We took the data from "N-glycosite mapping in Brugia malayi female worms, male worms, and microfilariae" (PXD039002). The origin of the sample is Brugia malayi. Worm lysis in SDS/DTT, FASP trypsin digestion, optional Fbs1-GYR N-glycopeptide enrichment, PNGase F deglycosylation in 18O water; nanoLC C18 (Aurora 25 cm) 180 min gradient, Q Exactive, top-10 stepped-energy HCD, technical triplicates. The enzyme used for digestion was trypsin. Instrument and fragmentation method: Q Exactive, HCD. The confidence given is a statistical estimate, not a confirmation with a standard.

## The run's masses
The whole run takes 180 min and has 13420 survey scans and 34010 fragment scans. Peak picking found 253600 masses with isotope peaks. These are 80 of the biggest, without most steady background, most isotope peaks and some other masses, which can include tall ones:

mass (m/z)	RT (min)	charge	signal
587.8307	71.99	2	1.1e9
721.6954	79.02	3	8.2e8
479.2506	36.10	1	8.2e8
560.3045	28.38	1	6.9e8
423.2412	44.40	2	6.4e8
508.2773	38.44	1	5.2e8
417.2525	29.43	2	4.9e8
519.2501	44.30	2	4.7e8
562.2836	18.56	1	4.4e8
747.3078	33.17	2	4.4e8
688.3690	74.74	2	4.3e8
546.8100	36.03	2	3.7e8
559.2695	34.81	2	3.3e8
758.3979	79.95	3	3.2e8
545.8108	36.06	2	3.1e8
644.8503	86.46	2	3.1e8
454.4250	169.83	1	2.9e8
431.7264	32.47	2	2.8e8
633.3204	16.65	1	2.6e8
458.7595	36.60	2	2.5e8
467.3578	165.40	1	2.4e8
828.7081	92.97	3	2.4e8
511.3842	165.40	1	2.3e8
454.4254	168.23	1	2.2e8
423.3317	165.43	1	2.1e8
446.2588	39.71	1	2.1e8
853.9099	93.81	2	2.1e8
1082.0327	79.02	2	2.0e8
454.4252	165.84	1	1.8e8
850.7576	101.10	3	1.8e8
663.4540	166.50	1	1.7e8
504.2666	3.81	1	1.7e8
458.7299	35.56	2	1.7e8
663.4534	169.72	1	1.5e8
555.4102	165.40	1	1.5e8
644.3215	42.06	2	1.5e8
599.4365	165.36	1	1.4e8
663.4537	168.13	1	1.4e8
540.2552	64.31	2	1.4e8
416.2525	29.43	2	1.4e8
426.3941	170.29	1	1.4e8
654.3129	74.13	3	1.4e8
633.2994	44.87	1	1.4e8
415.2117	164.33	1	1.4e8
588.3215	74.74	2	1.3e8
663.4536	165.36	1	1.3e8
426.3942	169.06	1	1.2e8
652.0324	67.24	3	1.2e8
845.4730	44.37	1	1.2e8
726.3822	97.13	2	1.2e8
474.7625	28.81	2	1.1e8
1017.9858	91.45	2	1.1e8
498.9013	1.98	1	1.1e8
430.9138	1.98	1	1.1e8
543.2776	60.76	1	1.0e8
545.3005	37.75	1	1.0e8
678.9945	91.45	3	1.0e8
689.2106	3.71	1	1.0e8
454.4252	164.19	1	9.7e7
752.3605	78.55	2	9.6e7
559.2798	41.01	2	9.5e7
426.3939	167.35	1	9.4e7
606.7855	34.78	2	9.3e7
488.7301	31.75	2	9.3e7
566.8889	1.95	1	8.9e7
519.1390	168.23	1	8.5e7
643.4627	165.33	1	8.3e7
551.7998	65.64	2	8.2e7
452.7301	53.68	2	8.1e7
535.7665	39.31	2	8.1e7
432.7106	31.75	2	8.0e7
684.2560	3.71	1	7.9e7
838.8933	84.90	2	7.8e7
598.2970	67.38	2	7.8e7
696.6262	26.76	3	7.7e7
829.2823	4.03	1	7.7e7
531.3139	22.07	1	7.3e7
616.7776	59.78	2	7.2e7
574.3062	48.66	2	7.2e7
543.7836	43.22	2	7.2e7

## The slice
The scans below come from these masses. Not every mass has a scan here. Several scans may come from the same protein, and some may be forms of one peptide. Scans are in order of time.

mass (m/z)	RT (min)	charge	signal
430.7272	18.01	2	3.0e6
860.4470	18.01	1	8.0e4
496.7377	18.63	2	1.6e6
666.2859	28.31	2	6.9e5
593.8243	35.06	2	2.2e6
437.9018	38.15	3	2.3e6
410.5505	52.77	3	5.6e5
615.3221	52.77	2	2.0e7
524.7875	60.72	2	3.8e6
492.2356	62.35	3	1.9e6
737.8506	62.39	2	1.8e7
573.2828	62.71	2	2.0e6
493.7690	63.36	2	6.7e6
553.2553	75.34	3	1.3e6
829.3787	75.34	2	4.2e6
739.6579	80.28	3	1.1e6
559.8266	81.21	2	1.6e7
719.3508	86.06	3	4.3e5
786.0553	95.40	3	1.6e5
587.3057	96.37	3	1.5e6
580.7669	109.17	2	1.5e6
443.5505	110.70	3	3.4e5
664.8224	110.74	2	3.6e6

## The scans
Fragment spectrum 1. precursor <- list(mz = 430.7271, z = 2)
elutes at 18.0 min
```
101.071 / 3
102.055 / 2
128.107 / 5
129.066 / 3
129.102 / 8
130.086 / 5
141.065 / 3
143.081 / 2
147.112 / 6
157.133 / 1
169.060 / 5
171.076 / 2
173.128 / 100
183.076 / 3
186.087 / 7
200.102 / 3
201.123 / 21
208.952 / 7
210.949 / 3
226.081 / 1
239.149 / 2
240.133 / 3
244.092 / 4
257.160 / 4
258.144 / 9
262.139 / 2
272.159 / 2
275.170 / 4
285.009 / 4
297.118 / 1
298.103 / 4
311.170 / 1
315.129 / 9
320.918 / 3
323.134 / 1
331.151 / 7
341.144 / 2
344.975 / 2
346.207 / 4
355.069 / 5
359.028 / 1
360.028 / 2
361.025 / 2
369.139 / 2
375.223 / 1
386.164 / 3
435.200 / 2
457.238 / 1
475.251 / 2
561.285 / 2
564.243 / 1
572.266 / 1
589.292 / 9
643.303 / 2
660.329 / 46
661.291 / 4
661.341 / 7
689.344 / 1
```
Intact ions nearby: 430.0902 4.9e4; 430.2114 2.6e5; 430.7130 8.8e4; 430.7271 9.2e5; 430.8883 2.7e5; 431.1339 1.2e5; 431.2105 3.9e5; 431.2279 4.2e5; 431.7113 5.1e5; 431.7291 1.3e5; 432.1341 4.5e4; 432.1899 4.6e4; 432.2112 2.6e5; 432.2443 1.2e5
Peptide matches:
* SLANEAQK (confidence 99%)
Source protein: Bm7382, isoform b (Bm7382, A0A1I9G0R5)
Peak labels:
ion	m/z
imm Q	101.071
imm E	102.055
y1-18	129.102
y1-17	130.086
y1	147.112
a2	173.128
AN internal	186.087
AQ internal	200.102
b2	201.123
NE-18 internal	226.081
NE internal	244.092
y2-18	257.160
y2-17	258.144
b3	272.159
y2	275.170
ANE-18 internal	297.118
ANE internal	315.129
y3	346.207
ANEA internal	386.164
y4-18	457.238
y4	475.251
y5-17	572.266
y5	589.292
y6-17	643.303
y6	660.329

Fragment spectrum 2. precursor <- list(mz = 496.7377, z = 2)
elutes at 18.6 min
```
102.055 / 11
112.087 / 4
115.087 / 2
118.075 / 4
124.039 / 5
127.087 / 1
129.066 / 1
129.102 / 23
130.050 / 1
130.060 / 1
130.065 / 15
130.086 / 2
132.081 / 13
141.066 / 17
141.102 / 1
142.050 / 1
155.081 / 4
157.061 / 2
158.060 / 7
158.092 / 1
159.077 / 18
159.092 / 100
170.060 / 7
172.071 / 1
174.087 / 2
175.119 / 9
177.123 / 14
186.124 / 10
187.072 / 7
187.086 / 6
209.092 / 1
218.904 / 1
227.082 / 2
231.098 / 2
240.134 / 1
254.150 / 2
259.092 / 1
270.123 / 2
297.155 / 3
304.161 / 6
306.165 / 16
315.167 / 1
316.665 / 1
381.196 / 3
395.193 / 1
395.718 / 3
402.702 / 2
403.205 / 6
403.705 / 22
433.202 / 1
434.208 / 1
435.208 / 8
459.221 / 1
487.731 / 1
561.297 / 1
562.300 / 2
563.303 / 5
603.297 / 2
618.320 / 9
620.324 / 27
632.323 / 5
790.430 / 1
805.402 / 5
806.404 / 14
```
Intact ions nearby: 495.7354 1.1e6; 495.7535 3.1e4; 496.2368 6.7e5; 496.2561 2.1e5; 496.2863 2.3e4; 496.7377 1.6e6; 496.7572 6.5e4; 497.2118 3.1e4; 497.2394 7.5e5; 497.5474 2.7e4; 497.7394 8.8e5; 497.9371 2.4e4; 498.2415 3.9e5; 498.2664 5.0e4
Peptide matches:
* GEWGKEER picked at isotope +2 (confidence 90%)
Source protein: Galectin (Bma-lec-2, A0A0H5S1P8)
Peak labels:
ion	m/z
imm E	102.055
imm R-17	112.087
y1-17	158.092
a2	159.077
imm W	159.092
y1	175.119
b2	187.072
GKE-18 internal	297.155
y2	304.161
GKE internal	315.167
y6(2+)	402.702
y6(2+) M+1	403.205
y6(2+) M+2	403.705
y3	433.202
y4	561.297
y4 M+1	562.300
y4 M+2	563.303
y5	618.320

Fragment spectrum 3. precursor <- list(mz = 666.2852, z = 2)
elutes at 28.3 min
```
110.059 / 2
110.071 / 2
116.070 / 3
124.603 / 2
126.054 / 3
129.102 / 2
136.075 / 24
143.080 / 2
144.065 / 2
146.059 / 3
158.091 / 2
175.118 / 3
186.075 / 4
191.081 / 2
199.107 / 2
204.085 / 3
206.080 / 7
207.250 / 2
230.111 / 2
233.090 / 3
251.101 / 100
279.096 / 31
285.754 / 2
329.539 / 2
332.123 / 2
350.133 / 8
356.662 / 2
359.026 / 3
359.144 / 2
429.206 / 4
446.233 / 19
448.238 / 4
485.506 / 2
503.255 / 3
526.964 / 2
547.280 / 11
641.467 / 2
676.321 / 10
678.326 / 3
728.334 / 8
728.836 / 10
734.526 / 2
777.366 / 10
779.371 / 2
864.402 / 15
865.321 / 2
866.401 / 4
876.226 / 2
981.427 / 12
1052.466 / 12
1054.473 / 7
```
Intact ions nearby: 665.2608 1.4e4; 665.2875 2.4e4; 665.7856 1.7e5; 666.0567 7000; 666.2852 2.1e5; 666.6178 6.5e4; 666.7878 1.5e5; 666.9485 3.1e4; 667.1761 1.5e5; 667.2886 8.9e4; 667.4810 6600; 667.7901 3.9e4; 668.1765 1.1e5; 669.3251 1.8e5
Peptide matches: not identified

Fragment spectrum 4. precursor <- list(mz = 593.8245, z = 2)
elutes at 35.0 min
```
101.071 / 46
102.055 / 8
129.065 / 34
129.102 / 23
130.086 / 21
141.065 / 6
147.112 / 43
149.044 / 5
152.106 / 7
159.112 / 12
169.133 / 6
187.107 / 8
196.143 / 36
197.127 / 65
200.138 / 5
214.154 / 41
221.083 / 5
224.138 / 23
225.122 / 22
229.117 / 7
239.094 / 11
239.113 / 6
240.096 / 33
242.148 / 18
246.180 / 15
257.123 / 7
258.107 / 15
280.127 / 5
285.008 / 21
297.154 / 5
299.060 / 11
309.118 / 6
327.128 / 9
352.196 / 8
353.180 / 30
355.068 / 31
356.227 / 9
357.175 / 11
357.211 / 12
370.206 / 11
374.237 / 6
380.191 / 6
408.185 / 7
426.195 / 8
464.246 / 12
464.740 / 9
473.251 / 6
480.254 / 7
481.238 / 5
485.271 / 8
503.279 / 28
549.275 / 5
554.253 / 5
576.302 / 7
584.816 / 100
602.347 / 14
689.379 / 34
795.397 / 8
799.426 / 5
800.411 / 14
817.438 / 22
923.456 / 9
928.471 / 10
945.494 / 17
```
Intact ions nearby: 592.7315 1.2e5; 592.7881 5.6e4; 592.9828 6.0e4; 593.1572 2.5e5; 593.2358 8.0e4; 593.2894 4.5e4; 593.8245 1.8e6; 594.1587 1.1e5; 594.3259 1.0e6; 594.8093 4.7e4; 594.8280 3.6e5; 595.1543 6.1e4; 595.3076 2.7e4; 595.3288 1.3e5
Peptide matches:
* QLQQSVEQVK (confidence 99%)
Source protein: Bm7382, isoform b (Bm7382, A0A1I9G0R5)
Peak labels:
ion	m/z
a1	101.071
imm E	102.055
y1-18	129.102
y1-17	130.086
y1	147.112
SV-28 internal	159.112
SV internal	187.107
a2	214.154
b2-18	224.138
b2-17	225.122
VE internal	229.117
EQ-18 internal	240.096
b2	242.148
y2	246.180
QQ internal	257.123
EQ internal	258.107
b3-18	352.196
b3-17	353.180
y3-18	356.227
VEQ internal	357.175
y3-17	357.211
b3	370.206
y3	374.237
y8-18(2+)	464.246
y8-17(2+)	464.740
y8(2+)	473.251
b4-18	480.254
b4-17	481.238
y4-18	485.271
y4	503.279
precursor-18(2+)	584.816
y5	602.347
y6	689.379
b7-18	795.397
y7-18	799.426
y7-17	800.411
y7	817.438
b8-18	923.456
y8-17	928.471
y8	945.494

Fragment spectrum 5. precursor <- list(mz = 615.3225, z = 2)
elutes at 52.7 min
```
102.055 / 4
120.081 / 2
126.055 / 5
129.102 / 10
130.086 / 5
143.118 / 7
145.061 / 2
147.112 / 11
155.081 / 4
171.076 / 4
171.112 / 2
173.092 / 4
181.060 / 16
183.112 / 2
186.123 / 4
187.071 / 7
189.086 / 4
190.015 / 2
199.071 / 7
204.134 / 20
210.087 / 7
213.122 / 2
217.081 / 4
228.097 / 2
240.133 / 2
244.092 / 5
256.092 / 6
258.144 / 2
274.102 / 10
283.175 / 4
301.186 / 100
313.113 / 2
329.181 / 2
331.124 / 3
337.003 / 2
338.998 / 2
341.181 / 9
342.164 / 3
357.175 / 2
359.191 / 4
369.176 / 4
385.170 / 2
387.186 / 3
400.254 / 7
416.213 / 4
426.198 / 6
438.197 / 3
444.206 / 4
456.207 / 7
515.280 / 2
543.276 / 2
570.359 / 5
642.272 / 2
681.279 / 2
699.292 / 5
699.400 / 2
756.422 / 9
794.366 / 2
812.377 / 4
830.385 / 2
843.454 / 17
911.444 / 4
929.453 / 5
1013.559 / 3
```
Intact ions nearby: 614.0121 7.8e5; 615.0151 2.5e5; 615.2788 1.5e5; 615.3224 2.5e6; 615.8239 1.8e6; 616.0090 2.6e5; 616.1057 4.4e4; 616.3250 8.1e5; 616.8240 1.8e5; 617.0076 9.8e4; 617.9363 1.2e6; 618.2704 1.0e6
Peptide matches:
* ESGLSGEGLVPGK (confidence 99%)
Source protein: Galectin (Bma-lec-2, A0A0H5S1P8)
Peak labels:
ion	m/z
a1	102.055
y1-18	129.102
y1-17	130.086
GL-28 internal	143.118
SG internal	145.061
y1	147.112
PG internal	155.081
GL internal	171.112
y2-18	186.123
GE internal	187.071
a2	189.086
b2-18	199.071
y2	204.134
b2	217.081
SGL-18 internal	240.133
GEG internal	244.092
b3-18	256.092
SGL internal	258.144
b3	274.102
y3-18	283.175
y3	301.186
SGEG internal	331.124
GEGL internal	357.175
a4	359.191
b4-18	369.176
b4	387.186
y4	400.254
b5-18	456.207
y6	570.359
b7-18	642.272
b8-18	699.292
y7	699.400
y8	756.422
b9-18	812.377
b9	830.385
y9	843.454
b10-18	911.444
b10	929.453
y11	1013.559

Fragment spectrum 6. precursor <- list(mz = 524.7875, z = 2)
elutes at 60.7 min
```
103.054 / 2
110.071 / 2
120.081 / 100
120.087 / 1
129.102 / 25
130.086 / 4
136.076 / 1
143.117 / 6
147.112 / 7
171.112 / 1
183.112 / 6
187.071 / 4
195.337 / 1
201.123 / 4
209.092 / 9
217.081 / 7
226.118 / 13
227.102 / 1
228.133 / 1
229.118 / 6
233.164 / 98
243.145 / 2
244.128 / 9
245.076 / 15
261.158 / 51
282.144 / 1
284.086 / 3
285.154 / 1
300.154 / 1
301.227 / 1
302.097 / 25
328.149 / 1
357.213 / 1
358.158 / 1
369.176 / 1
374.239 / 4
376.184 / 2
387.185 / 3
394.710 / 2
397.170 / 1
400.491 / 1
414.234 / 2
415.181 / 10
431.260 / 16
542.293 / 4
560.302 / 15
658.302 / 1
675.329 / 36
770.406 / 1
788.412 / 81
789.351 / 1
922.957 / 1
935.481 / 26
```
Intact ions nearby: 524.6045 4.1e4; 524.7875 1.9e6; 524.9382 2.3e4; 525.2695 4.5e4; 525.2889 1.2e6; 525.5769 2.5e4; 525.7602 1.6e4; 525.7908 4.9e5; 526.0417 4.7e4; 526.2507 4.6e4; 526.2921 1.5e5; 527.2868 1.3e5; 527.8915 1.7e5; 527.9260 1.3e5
Peptide matches:
* IFIDEGLNK (confidence 98%)
Source protein: Bm7382, isoform b (Bm7382, A0A1I9G0R5)
Peak labels:
ion	m/z
imm F	120.081
y1-18	129.102
y1-17	130.086
GL-28 internal	143.117
y1	147.112
GL internal	171.112
EG internal	187.071
ID-28 internal	201.123
DE-28 internal	217.081
LN internal	228.133
ID internal	229.118
a2	233.164
b2-18	243.145
y2-17	244.128
DE internal	245.076
b2	261.158
EGL-18 internal	282.144
DEG-18 internal	284.086
GLN internal	285.154
EGL internal	300.154
DEG internal	302.097
y3-17	357.213
IDE internal	358.158
b3	374.239
FID internal	376.184
y7(2+)	394.710
y4-17	414.234
IDEG internal	415.181
y4	431.260
y5-18	542.293
y5	560.302
y6-17	658.302
b6	675.329
b7-18	770.406
b7	788.412
y8	935.481

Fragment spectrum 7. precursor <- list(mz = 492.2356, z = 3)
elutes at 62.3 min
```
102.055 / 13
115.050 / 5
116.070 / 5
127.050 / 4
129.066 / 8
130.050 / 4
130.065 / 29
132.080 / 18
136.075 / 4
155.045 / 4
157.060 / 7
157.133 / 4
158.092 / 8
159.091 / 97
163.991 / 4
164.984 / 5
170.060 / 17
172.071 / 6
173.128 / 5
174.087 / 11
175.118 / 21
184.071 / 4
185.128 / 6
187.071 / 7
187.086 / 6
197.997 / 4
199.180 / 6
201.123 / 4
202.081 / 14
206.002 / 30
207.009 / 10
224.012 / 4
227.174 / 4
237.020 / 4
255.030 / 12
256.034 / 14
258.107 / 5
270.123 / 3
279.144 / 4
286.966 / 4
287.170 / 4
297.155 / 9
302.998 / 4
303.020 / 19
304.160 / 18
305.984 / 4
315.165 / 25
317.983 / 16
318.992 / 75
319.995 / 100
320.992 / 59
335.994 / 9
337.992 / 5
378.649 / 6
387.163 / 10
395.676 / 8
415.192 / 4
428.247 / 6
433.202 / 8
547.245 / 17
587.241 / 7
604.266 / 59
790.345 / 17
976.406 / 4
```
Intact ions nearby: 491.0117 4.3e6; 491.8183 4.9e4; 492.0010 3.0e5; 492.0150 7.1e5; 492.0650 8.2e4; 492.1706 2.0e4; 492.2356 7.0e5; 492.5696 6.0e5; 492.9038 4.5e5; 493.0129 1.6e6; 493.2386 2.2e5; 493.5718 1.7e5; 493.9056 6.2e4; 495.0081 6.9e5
Peptide matches:
* NSLIAGEWGNEER (confidence 99%)
Source protein: Galectin (Bma-lec-2, A0A0H5S1P8)
Peak labels:
ion	m/z
imm E	102.055
y1-17	158.092
imm W	159.091
a2	174.087
y1	175.118
b2-18	184.071
b2	202.081
AGE internal	258.107
a3	287.170
b3-18	297.155
y2	304.160
b3	315.165
y6-17(2+)	387.163
y6(2+)	395.676
y3-18	415.192
b4	428.247
y3	433.202
y4	547.245
y5-17	587.241
y5	604.266
y6	790.345
y8	976.406

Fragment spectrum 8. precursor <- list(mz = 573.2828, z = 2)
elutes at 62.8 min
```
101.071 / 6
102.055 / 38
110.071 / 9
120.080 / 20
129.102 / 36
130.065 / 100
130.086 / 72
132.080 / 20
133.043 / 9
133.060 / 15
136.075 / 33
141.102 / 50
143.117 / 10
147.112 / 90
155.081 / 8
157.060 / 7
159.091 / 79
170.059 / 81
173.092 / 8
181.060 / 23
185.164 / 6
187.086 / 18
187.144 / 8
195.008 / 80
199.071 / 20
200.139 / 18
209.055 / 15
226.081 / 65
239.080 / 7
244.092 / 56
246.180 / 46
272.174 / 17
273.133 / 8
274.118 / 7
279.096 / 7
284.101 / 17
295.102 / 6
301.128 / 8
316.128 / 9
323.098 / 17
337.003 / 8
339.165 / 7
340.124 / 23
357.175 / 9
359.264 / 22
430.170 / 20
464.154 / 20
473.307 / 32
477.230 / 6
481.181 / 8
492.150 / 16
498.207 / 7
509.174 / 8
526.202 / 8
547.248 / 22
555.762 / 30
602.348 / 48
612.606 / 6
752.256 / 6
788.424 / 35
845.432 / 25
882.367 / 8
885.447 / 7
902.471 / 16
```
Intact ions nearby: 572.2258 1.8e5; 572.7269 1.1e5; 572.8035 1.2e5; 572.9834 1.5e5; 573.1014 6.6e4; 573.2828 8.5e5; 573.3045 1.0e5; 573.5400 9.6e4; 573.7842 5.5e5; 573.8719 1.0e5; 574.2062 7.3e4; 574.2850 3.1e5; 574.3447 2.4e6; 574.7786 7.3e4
Peptide matches:
* ENNWENLVK (confidence 99%)
Source protein: Bm7382, isoform b (Bm7382, A0A1I9G0R5)
Peak labels:
ion	m/z
a1	102.055
y1-18	129.102
y1-17	130.086
y1	147.112
imm W	159.091
b2-18	226.081
b2	244.092
y2	246.180
NW-28 internal	273.133
NW internal	301.128
WE internal	316.128
ENL-18 internal	339.165
b3-18	340.124
ENL internal	357.175
y3	359.264
NWE internal	430.170
y4	473.307
b4-18	526.202
y5	602.348
y6	788.424
b7-18	882.367
y7-17	885.447
y7	902.471

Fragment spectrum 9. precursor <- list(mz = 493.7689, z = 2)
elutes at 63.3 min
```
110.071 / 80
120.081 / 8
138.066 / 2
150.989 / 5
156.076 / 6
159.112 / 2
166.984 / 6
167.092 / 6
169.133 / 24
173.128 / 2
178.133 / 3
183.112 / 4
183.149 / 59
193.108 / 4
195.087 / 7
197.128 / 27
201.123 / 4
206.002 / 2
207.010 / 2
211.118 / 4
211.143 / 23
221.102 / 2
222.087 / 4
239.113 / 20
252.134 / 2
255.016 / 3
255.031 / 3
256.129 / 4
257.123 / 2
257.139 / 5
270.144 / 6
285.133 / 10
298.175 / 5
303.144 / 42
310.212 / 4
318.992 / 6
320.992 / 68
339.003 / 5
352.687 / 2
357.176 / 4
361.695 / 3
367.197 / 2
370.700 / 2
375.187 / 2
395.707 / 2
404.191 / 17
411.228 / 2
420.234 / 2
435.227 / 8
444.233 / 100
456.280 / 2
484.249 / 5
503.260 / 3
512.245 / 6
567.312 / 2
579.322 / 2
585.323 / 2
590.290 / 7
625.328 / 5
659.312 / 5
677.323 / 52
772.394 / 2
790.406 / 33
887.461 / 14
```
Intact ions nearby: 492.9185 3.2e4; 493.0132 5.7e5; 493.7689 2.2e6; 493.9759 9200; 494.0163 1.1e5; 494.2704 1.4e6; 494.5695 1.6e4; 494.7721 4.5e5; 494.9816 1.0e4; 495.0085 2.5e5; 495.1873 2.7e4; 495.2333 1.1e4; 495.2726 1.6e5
Peptide matches:
* VPLSSVTHF (confidence 99%)
Source protein: Galectin (Bma-lec-2, A0A0H5S1P8)
Peak labels:
ion	m/z
imm H	110.071
imm F	120.081
a2	169.133
LS-28 internal	173.128
LS-18 internal	183.112
PL-28 internal	183.149
b2	197.128
LS internal	201.123
TH-28 internal	211.118
PL internal	211.143
TH-18 internal	221.102
TH internal	239.113
y4(2+)	252.134
y2-18	285.133
PLS internal	298.175
y2	303.144
b3	310.212
SSVT internal	375.187
y7(2+)	395.707
y3	404.191
b8(2+)	411.228
y8-18(2+)	435.227
y8(2+)	444.233
y4	503.260
PLSSVT internal	585.323
y5	590.290
y6-18	659.312
y6	677.323
y7-18	772.394
y7	790.406
y8	887.461

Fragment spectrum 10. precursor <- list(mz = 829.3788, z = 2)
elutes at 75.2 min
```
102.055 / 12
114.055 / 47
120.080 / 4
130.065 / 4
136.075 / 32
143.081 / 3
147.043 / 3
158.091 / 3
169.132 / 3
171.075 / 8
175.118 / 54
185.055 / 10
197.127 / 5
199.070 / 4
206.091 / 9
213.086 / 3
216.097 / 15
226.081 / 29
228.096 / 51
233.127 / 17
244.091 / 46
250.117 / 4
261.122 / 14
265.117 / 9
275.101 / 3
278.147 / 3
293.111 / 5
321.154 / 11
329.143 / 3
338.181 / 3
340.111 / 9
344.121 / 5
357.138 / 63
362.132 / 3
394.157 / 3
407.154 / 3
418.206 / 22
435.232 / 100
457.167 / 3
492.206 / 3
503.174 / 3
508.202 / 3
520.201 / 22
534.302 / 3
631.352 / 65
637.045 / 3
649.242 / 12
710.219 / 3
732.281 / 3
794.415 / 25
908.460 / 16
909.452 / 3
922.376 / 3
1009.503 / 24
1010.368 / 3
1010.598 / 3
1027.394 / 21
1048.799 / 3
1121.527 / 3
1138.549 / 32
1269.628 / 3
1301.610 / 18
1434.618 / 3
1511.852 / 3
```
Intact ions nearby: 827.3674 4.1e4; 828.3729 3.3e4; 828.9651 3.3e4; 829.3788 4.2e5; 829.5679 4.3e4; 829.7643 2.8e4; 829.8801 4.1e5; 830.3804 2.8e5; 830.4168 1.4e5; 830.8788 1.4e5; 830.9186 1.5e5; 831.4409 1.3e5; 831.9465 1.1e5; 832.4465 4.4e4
Peptide matches:
* (+42.01)-ANEYETNYPVPYR (confidence 99%)
Source protein: Galectin (Bma-lec-2, A0A0H5S1P8)
Peak labels:
ion	m/z
imm E	102.055
b1	114.055
imm Y	136.075
y1-17	158.091
PV-28 internal	169.132
y1	175.118
PV internal	197.127
TN internal	216.097
NE-18 internal	226.081
b2	228.096
YP-28 internal	233.127
NE internal	244.091
YP internal	261.122
EY-28 internal	265.117
EY-18 internal	275.101
EY internal	293.111
y2-17	321.154
a3	329.143
y2	338.181
b3-17	340.111
b3	357.138
YET internal	394.157
NEY internal	407.154
y3-17	418.206
y3	435.232
a4	492.206
b4-17	503.174
YETN internal	508.202
b4	520.201
y4	534.302
y5	631.352
b5	649.242
b6-18	732.281
y6	794.415
y7	908.460
y8	1009.503
b8-17	1010.368
b8	1027.394
y9-17	1121.527
y9	1138.549
y10	1301.610

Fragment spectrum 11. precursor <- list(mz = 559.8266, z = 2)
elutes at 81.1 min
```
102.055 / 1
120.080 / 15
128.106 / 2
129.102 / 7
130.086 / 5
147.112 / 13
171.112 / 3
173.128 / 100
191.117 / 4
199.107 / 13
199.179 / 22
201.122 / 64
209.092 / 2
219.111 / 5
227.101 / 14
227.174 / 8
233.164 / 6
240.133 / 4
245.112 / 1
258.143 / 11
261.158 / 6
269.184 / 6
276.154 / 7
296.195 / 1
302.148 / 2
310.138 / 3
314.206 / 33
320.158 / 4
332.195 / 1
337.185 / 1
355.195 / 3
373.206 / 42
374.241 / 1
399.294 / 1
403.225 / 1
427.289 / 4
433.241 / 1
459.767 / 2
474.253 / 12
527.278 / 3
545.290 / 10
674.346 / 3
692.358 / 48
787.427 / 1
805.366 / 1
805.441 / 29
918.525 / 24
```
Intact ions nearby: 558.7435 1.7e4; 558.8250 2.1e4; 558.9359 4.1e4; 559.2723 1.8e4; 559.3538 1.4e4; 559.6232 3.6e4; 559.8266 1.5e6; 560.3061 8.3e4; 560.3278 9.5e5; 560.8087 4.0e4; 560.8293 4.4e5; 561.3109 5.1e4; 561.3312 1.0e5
Peptide matches:
* SLLIFATPEK (confidence 99%)
Source protein: Galectin (Bma-lec-2, A0A0H5S1P8)
Peak labels:
ion	m/z
imm E	102.055
imm F	120.080
y1-18	129.102
y1-17	130.086
y1	147.112
TP-28 internal	171.112
a2	173.128
FA-28 internal	191.117
TP internal	199.107
LL-28 internal	199.179
b2	201.122
PE-18 internal	209.092
FA internal	219.111
PE internal	227.101
LL internal	227.174
IF-28 internal	233.164
y2-18	258.143
IF internal	261.158
y2	276.154
b3-18	296.195
FAT-18 internal	302.148
b3	314.206
FAT internal	320.158
IFA internal	332.195
y3-18	355.195
y3	373.206
LIF internal	374.241
a4	399.294
y7(2+)	403.225
b4	427.289
IFAT internal	433.241
y8(2+)	459.767
y4	474.253
y5-18	527.278
y5	545.290
y6-18	674.346
y6	692.358
y7-18	787.427
y7	805.441
y8	918.525

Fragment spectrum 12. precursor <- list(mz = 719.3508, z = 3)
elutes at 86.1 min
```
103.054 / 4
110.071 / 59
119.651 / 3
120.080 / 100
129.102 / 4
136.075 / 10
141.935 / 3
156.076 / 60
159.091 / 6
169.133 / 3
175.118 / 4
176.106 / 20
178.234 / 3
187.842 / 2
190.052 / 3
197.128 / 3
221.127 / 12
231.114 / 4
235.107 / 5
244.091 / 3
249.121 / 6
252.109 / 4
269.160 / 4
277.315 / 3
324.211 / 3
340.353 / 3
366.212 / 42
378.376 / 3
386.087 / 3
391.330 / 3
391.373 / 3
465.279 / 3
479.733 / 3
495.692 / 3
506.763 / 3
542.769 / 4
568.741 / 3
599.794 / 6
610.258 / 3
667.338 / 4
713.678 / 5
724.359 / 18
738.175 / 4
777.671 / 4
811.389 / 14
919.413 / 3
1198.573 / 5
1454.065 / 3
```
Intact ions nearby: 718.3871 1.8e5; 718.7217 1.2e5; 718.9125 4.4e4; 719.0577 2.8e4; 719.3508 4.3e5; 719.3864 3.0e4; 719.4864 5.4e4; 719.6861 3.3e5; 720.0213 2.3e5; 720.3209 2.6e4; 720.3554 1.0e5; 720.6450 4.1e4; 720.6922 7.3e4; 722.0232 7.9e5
Peptide matches:
* FTINLHNTAADFSGSDVPLH (confidence 99%)
Source protein: Galectin (Bma-lec-2, A0A0H5S1P8)
Peak labels:
ion	m/z
imm H	110.071
imm F	120.080
y1	156.076
VP-28 internal	169.133
VP internal	197.128
a2	221.127
b2-18	231.114
FS internal	235.107
b2	249.121
HN internal	252.109
y2	269.160
y3	366.212
y4	465.279
y9(2+)	479.733
b9(2+)	506.763
b11(2+)	599.794
y6	667.338
precursor-17(3+)	713.678
y7	724.359
y8	811.389
b11	1198.573

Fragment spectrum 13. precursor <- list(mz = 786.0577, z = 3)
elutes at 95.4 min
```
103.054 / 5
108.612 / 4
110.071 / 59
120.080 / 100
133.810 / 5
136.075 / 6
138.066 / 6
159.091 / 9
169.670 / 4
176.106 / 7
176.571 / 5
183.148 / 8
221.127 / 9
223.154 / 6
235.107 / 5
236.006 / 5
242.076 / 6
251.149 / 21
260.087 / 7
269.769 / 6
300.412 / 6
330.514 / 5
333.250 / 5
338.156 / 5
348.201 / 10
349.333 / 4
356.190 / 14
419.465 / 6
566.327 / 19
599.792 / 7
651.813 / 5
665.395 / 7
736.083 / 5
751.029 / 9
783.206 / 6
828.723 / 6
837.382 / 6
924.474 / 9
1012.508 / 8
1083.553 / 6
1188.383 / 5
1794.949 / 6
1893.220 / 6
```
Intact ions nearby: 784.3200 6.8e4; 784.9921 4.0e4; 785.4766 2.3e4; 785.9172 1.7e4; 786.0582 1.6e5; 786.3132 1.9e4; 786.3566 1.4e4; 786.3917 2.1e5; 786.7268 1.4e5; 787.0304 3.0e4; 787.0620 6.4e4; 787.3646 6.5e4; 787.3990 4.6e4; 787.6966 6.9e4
Compared with scan 12, the neutral mass is about 200.12 Da heavier. Shared peaks include scan 12's b11(2+). Shifted by that mass: that scan's y1 to 356.190 (y3 here), y3 to 566.327 (y5 here), y4 to 665.395 (y6 here), y7 to 924.474 (y9 here).
Peptide matches:
* FTINLHNTAADFSGSDVPLHIS (confidence 90%)
Source protein: Galectin (Bma-lec-2, A0A0H5S1P8)
Peak labels:
ion	m/z
imm H	110.071
imm F	120.080
a2	221.127
LH-28 internal	223.154
FS internal	235.107
GSD-18 internal	242.076
LH internal	251.149
GSD internal	260.087
PLH internal	348.201
y3	356.190
y5	566.327
b11(2+)	599.792
y6	665.395
b16-18(2+)	837.382
y9	924.474
b9	1012.508
b10	1083.553

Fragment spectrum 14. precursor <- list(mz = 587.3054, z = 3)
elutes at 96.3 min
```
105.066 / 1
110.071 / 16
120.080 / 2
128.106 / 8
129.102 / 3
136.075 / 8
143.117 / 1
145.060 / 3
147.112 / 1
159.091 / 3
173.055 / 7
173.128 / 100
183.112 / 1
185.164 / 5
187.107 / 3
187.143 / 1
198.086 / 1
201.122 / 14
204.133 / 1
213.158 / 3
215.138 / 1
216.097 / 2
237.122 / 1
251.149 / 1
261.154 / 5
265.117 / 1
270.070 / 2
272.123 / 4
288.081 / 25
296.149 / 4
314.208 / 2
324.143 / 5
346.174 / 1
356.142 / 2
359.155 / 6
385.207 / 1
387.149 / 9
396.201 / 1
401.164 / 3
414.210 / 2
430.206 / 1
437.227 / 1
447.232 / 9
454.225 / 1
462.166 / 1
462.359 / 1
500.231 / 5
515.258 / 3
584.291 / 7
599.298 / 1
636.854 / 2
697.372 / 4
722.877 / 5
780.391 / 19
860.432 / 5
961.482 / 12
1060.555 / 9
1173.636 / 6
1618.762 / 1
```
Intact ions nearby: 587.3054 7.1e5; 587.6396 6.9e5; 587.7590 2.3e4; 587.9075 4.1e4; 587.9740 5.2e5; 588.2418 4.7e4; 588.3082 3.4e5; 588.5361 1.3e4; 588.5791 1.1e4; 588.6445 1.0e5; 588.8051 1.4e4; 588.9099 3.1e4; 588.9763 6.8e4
Peptide matches:
* SIDGDVLVTYIHWGGK (confidence 99%)
Source protein: Galectin (Bma-lec-2, A0A0H5S1P8)
Peak labels:
ion	m/z
imm H	110.071
y1-18	129.102
imm Y	136.075
DG-28 internal	145.060
y1	147.112
imm W	159.091
DG internal	173.055
a2	173.128
b2-18	183.112
VL-28 internal	185.164
y2-17	187.107
b2	201.122
y2	204.133
VL internal	213.158
TY-28 internal	237.122
IH internal	251.149
y3	261.154
TY internal	265.117
GDV internal	272.123
DGD internal	288.081
HW-28 internal	296.149
LVT internal	314.208
HW internal	324.143
GDVL internal	385.207
DGDV internal	387.149
IDGD internal	401.164
YIH internal	414.210
y4-17	430.206
IHW internal	437.227
y4	447.232
TYIH internal	515.258
y5	584.291
y11(2+)	636.854
y6	697.372
y13(2+)	722.877
y14(2+)	780.391
y7	860.432
y8	961.482
y9	1060.555
y10	1173.636

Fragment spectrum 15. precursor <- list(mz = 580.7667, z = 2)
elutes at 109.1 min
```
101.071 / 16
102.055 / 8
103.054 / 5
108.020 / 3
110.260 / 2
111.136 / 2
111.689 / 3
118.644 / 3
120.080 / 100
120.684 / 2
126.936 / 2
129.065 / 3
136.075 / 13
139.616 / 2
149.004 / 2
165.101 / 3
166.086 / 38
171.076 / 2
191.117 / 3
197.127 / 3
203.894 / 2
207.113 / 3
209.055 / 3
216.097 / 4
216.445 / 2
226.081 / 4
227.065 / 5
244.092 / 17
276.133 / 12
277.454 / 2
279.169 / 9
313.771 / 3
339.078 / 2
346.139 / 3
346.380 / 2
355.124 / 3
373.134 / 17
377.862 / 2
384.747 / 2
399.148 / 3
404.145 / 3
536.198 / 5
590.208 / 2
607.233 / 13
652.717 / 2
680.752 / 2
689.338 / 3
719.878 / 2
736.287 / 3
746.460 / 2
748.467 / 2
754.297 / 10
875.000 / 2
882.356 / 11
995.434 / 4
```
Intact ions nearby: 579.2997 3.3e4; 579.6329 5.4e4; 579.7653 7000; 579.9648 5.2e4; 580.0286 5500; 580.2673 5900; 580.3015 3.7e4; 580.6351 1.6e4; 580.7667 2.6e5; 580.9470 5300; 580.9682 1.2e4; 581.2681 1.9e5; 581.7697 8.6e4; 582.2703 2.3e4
Peptide matches:
* NEEYAFQIF (confidence 99%)
Source protein: Galectin (Bma-lec-2, A0A0H5S1P8)
Peak labels:
ion	m/z
imm Q	101.071
imm E	102.055
imm F	120.080
imm Y	136.075
y1	166.086
a2	216.097
b2-18	226.081
b2-17	227.065
b2	244.092
FQ internal	276.133
y2	279.169
b3-18	355.124
b3	373.134
b4	536.198
b5-17	590.208
b5	607.233
b6-18	736.287
b6	754.297
b7	882.356
b8	995.434

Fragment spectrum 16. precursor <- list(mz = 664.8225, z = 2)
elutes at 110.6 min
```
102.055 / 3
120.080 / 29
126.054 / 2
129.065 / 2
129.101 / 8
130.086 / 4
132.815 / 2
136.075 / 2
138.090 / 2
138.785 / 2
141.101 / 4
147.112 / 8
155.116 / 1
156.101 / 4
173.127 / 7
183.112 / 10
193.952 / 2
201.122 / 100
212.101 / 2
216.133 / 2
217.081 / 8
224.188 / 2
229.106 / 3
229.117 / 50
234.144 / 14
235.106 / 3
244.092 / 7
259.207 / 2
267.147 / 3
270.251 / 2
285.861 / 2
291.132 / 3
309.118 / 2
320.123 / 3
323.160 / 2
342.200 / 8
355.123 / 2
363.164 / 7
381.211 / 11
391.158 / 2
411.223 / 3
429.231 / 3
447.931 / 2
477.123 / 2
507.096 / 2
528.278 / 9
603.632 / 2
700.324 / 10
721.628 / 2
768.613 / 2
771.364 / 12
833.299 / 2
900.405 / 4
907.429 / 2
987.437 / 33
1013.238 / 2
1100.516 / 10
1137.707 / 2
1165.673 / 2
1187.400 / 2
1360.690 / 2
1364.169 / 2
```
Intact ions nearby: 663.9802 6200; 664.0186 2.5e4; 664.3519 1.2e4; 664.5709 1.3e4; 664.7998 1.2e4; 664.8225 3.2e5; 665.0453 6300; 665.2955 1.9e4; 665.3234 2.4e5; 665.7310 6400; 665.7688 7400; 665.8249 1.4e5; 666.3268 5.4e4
Peptide matches:
* DLLSEAGDFFSK (confidence 99%)
Source protein: Bm7382, isoform b (Bm7382, A0A1I9G0R5)
Peak labels:
ion	m/z
imm E	102.055
imm F	120.080
AG internal	129.065
y1-18	129.101
y1-17	130.086
y1	147.112
a2	201.122
y2-18	216.133
SE internal	217.081
b2	229.117
y2	234.144
FS internal	235.106
AGD internal	244.092
GDF internal	320.123
b3	342.200
y3	381.211
AGDF internal	391.158
b4-18	411.223
b4	429.231
y4	528.278
y6	700.324
y7	771.364
y8	900.405
y9	987.437
y10	1100.516

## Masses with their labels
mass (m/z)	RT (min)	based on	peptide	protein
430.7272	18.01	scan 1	SLANEAQK	Bm7382, isoform b (A0A1I9G0R5)
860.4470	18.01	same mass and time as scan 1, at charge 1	SLANEAQK	Bm7382, isoform b (A0A1I9G0R5)
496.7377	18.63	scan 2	GEWGKEER picked at isotope +2	Bma-lec-2
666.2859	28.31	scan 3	unassigned	-
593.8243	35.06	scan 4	QLQQSVEQVK	Bm7382, isoform b (A0A1I9G0R5)
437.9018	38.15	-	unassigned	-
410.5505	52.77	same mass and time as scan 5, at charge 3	ESGLSGEGLVPGK	Bma-lec-2
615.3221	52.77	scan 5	ESGLSGEGLVPGK	Bma-lec-2
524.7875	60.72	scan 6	IFIDEGLNK	Bm7382, isoform b (A0A1I9G0R5)
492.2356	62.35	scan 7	NSLIAGEWGNEER	Bma-lec-2
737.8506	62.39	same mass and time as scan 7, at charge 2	NSLIAGEWGNEER	Bma-lec-2
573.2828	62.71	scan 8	ENNWENLVK	Bm7382, isoform b (A0A1I9G0R5)
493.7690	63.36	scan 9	VPLSSVTHF	Bma-lec-2
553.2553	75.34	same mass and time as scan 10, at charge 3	(+42.01)-ANEYETNYPVPYR	Bma-lec-2
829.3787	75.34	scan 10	(+42.01)-ANEYETNYPVPYR	Bma-lec-2
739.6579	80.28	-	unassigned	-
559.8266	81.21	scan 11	SLLIFATPEK	Bma-lec-2
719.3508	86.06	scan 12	FTINLHNTAADFSGSDVPLH	Bma-lec-2
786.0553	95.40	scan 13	FTINLHNTAADFSGSDVPLHIS	Bma-lec-2
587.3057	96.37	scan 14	SIDGDVLVTYIHWGGK	Bma-lec-2
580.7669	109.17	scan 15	NEEYAFQIF	Bma-lec-2
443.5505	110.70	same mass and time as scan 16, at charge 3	DLLSEAGDFFSK	Bm7382, isoform b (A0A1I9G0R5)
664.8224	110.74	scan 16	DLLSEAGDFFSK	Bm7382, isoform b (A0A1I9G0R5)

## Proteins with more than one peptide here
- Scans 1, 4, 6, 8 and 16: 5 peptides of Bm7382, isoform b (Bm7382, A0A1I9G0R5). These scans cover residues 18-29, 44-53, 68-75, 106-114 and 116-124 of its 158 residues.
- Scans 2, 5, 7, 9, 10, 11, 12, 13, 14 and 15: 10 peptides of Galectin (Bma-lec-2, A0A0H5S1P8). These scans cover residues 2-14, 40-61, 77-84, 122-146, 153-175, 207-219 and 237-245 of its 280 residues.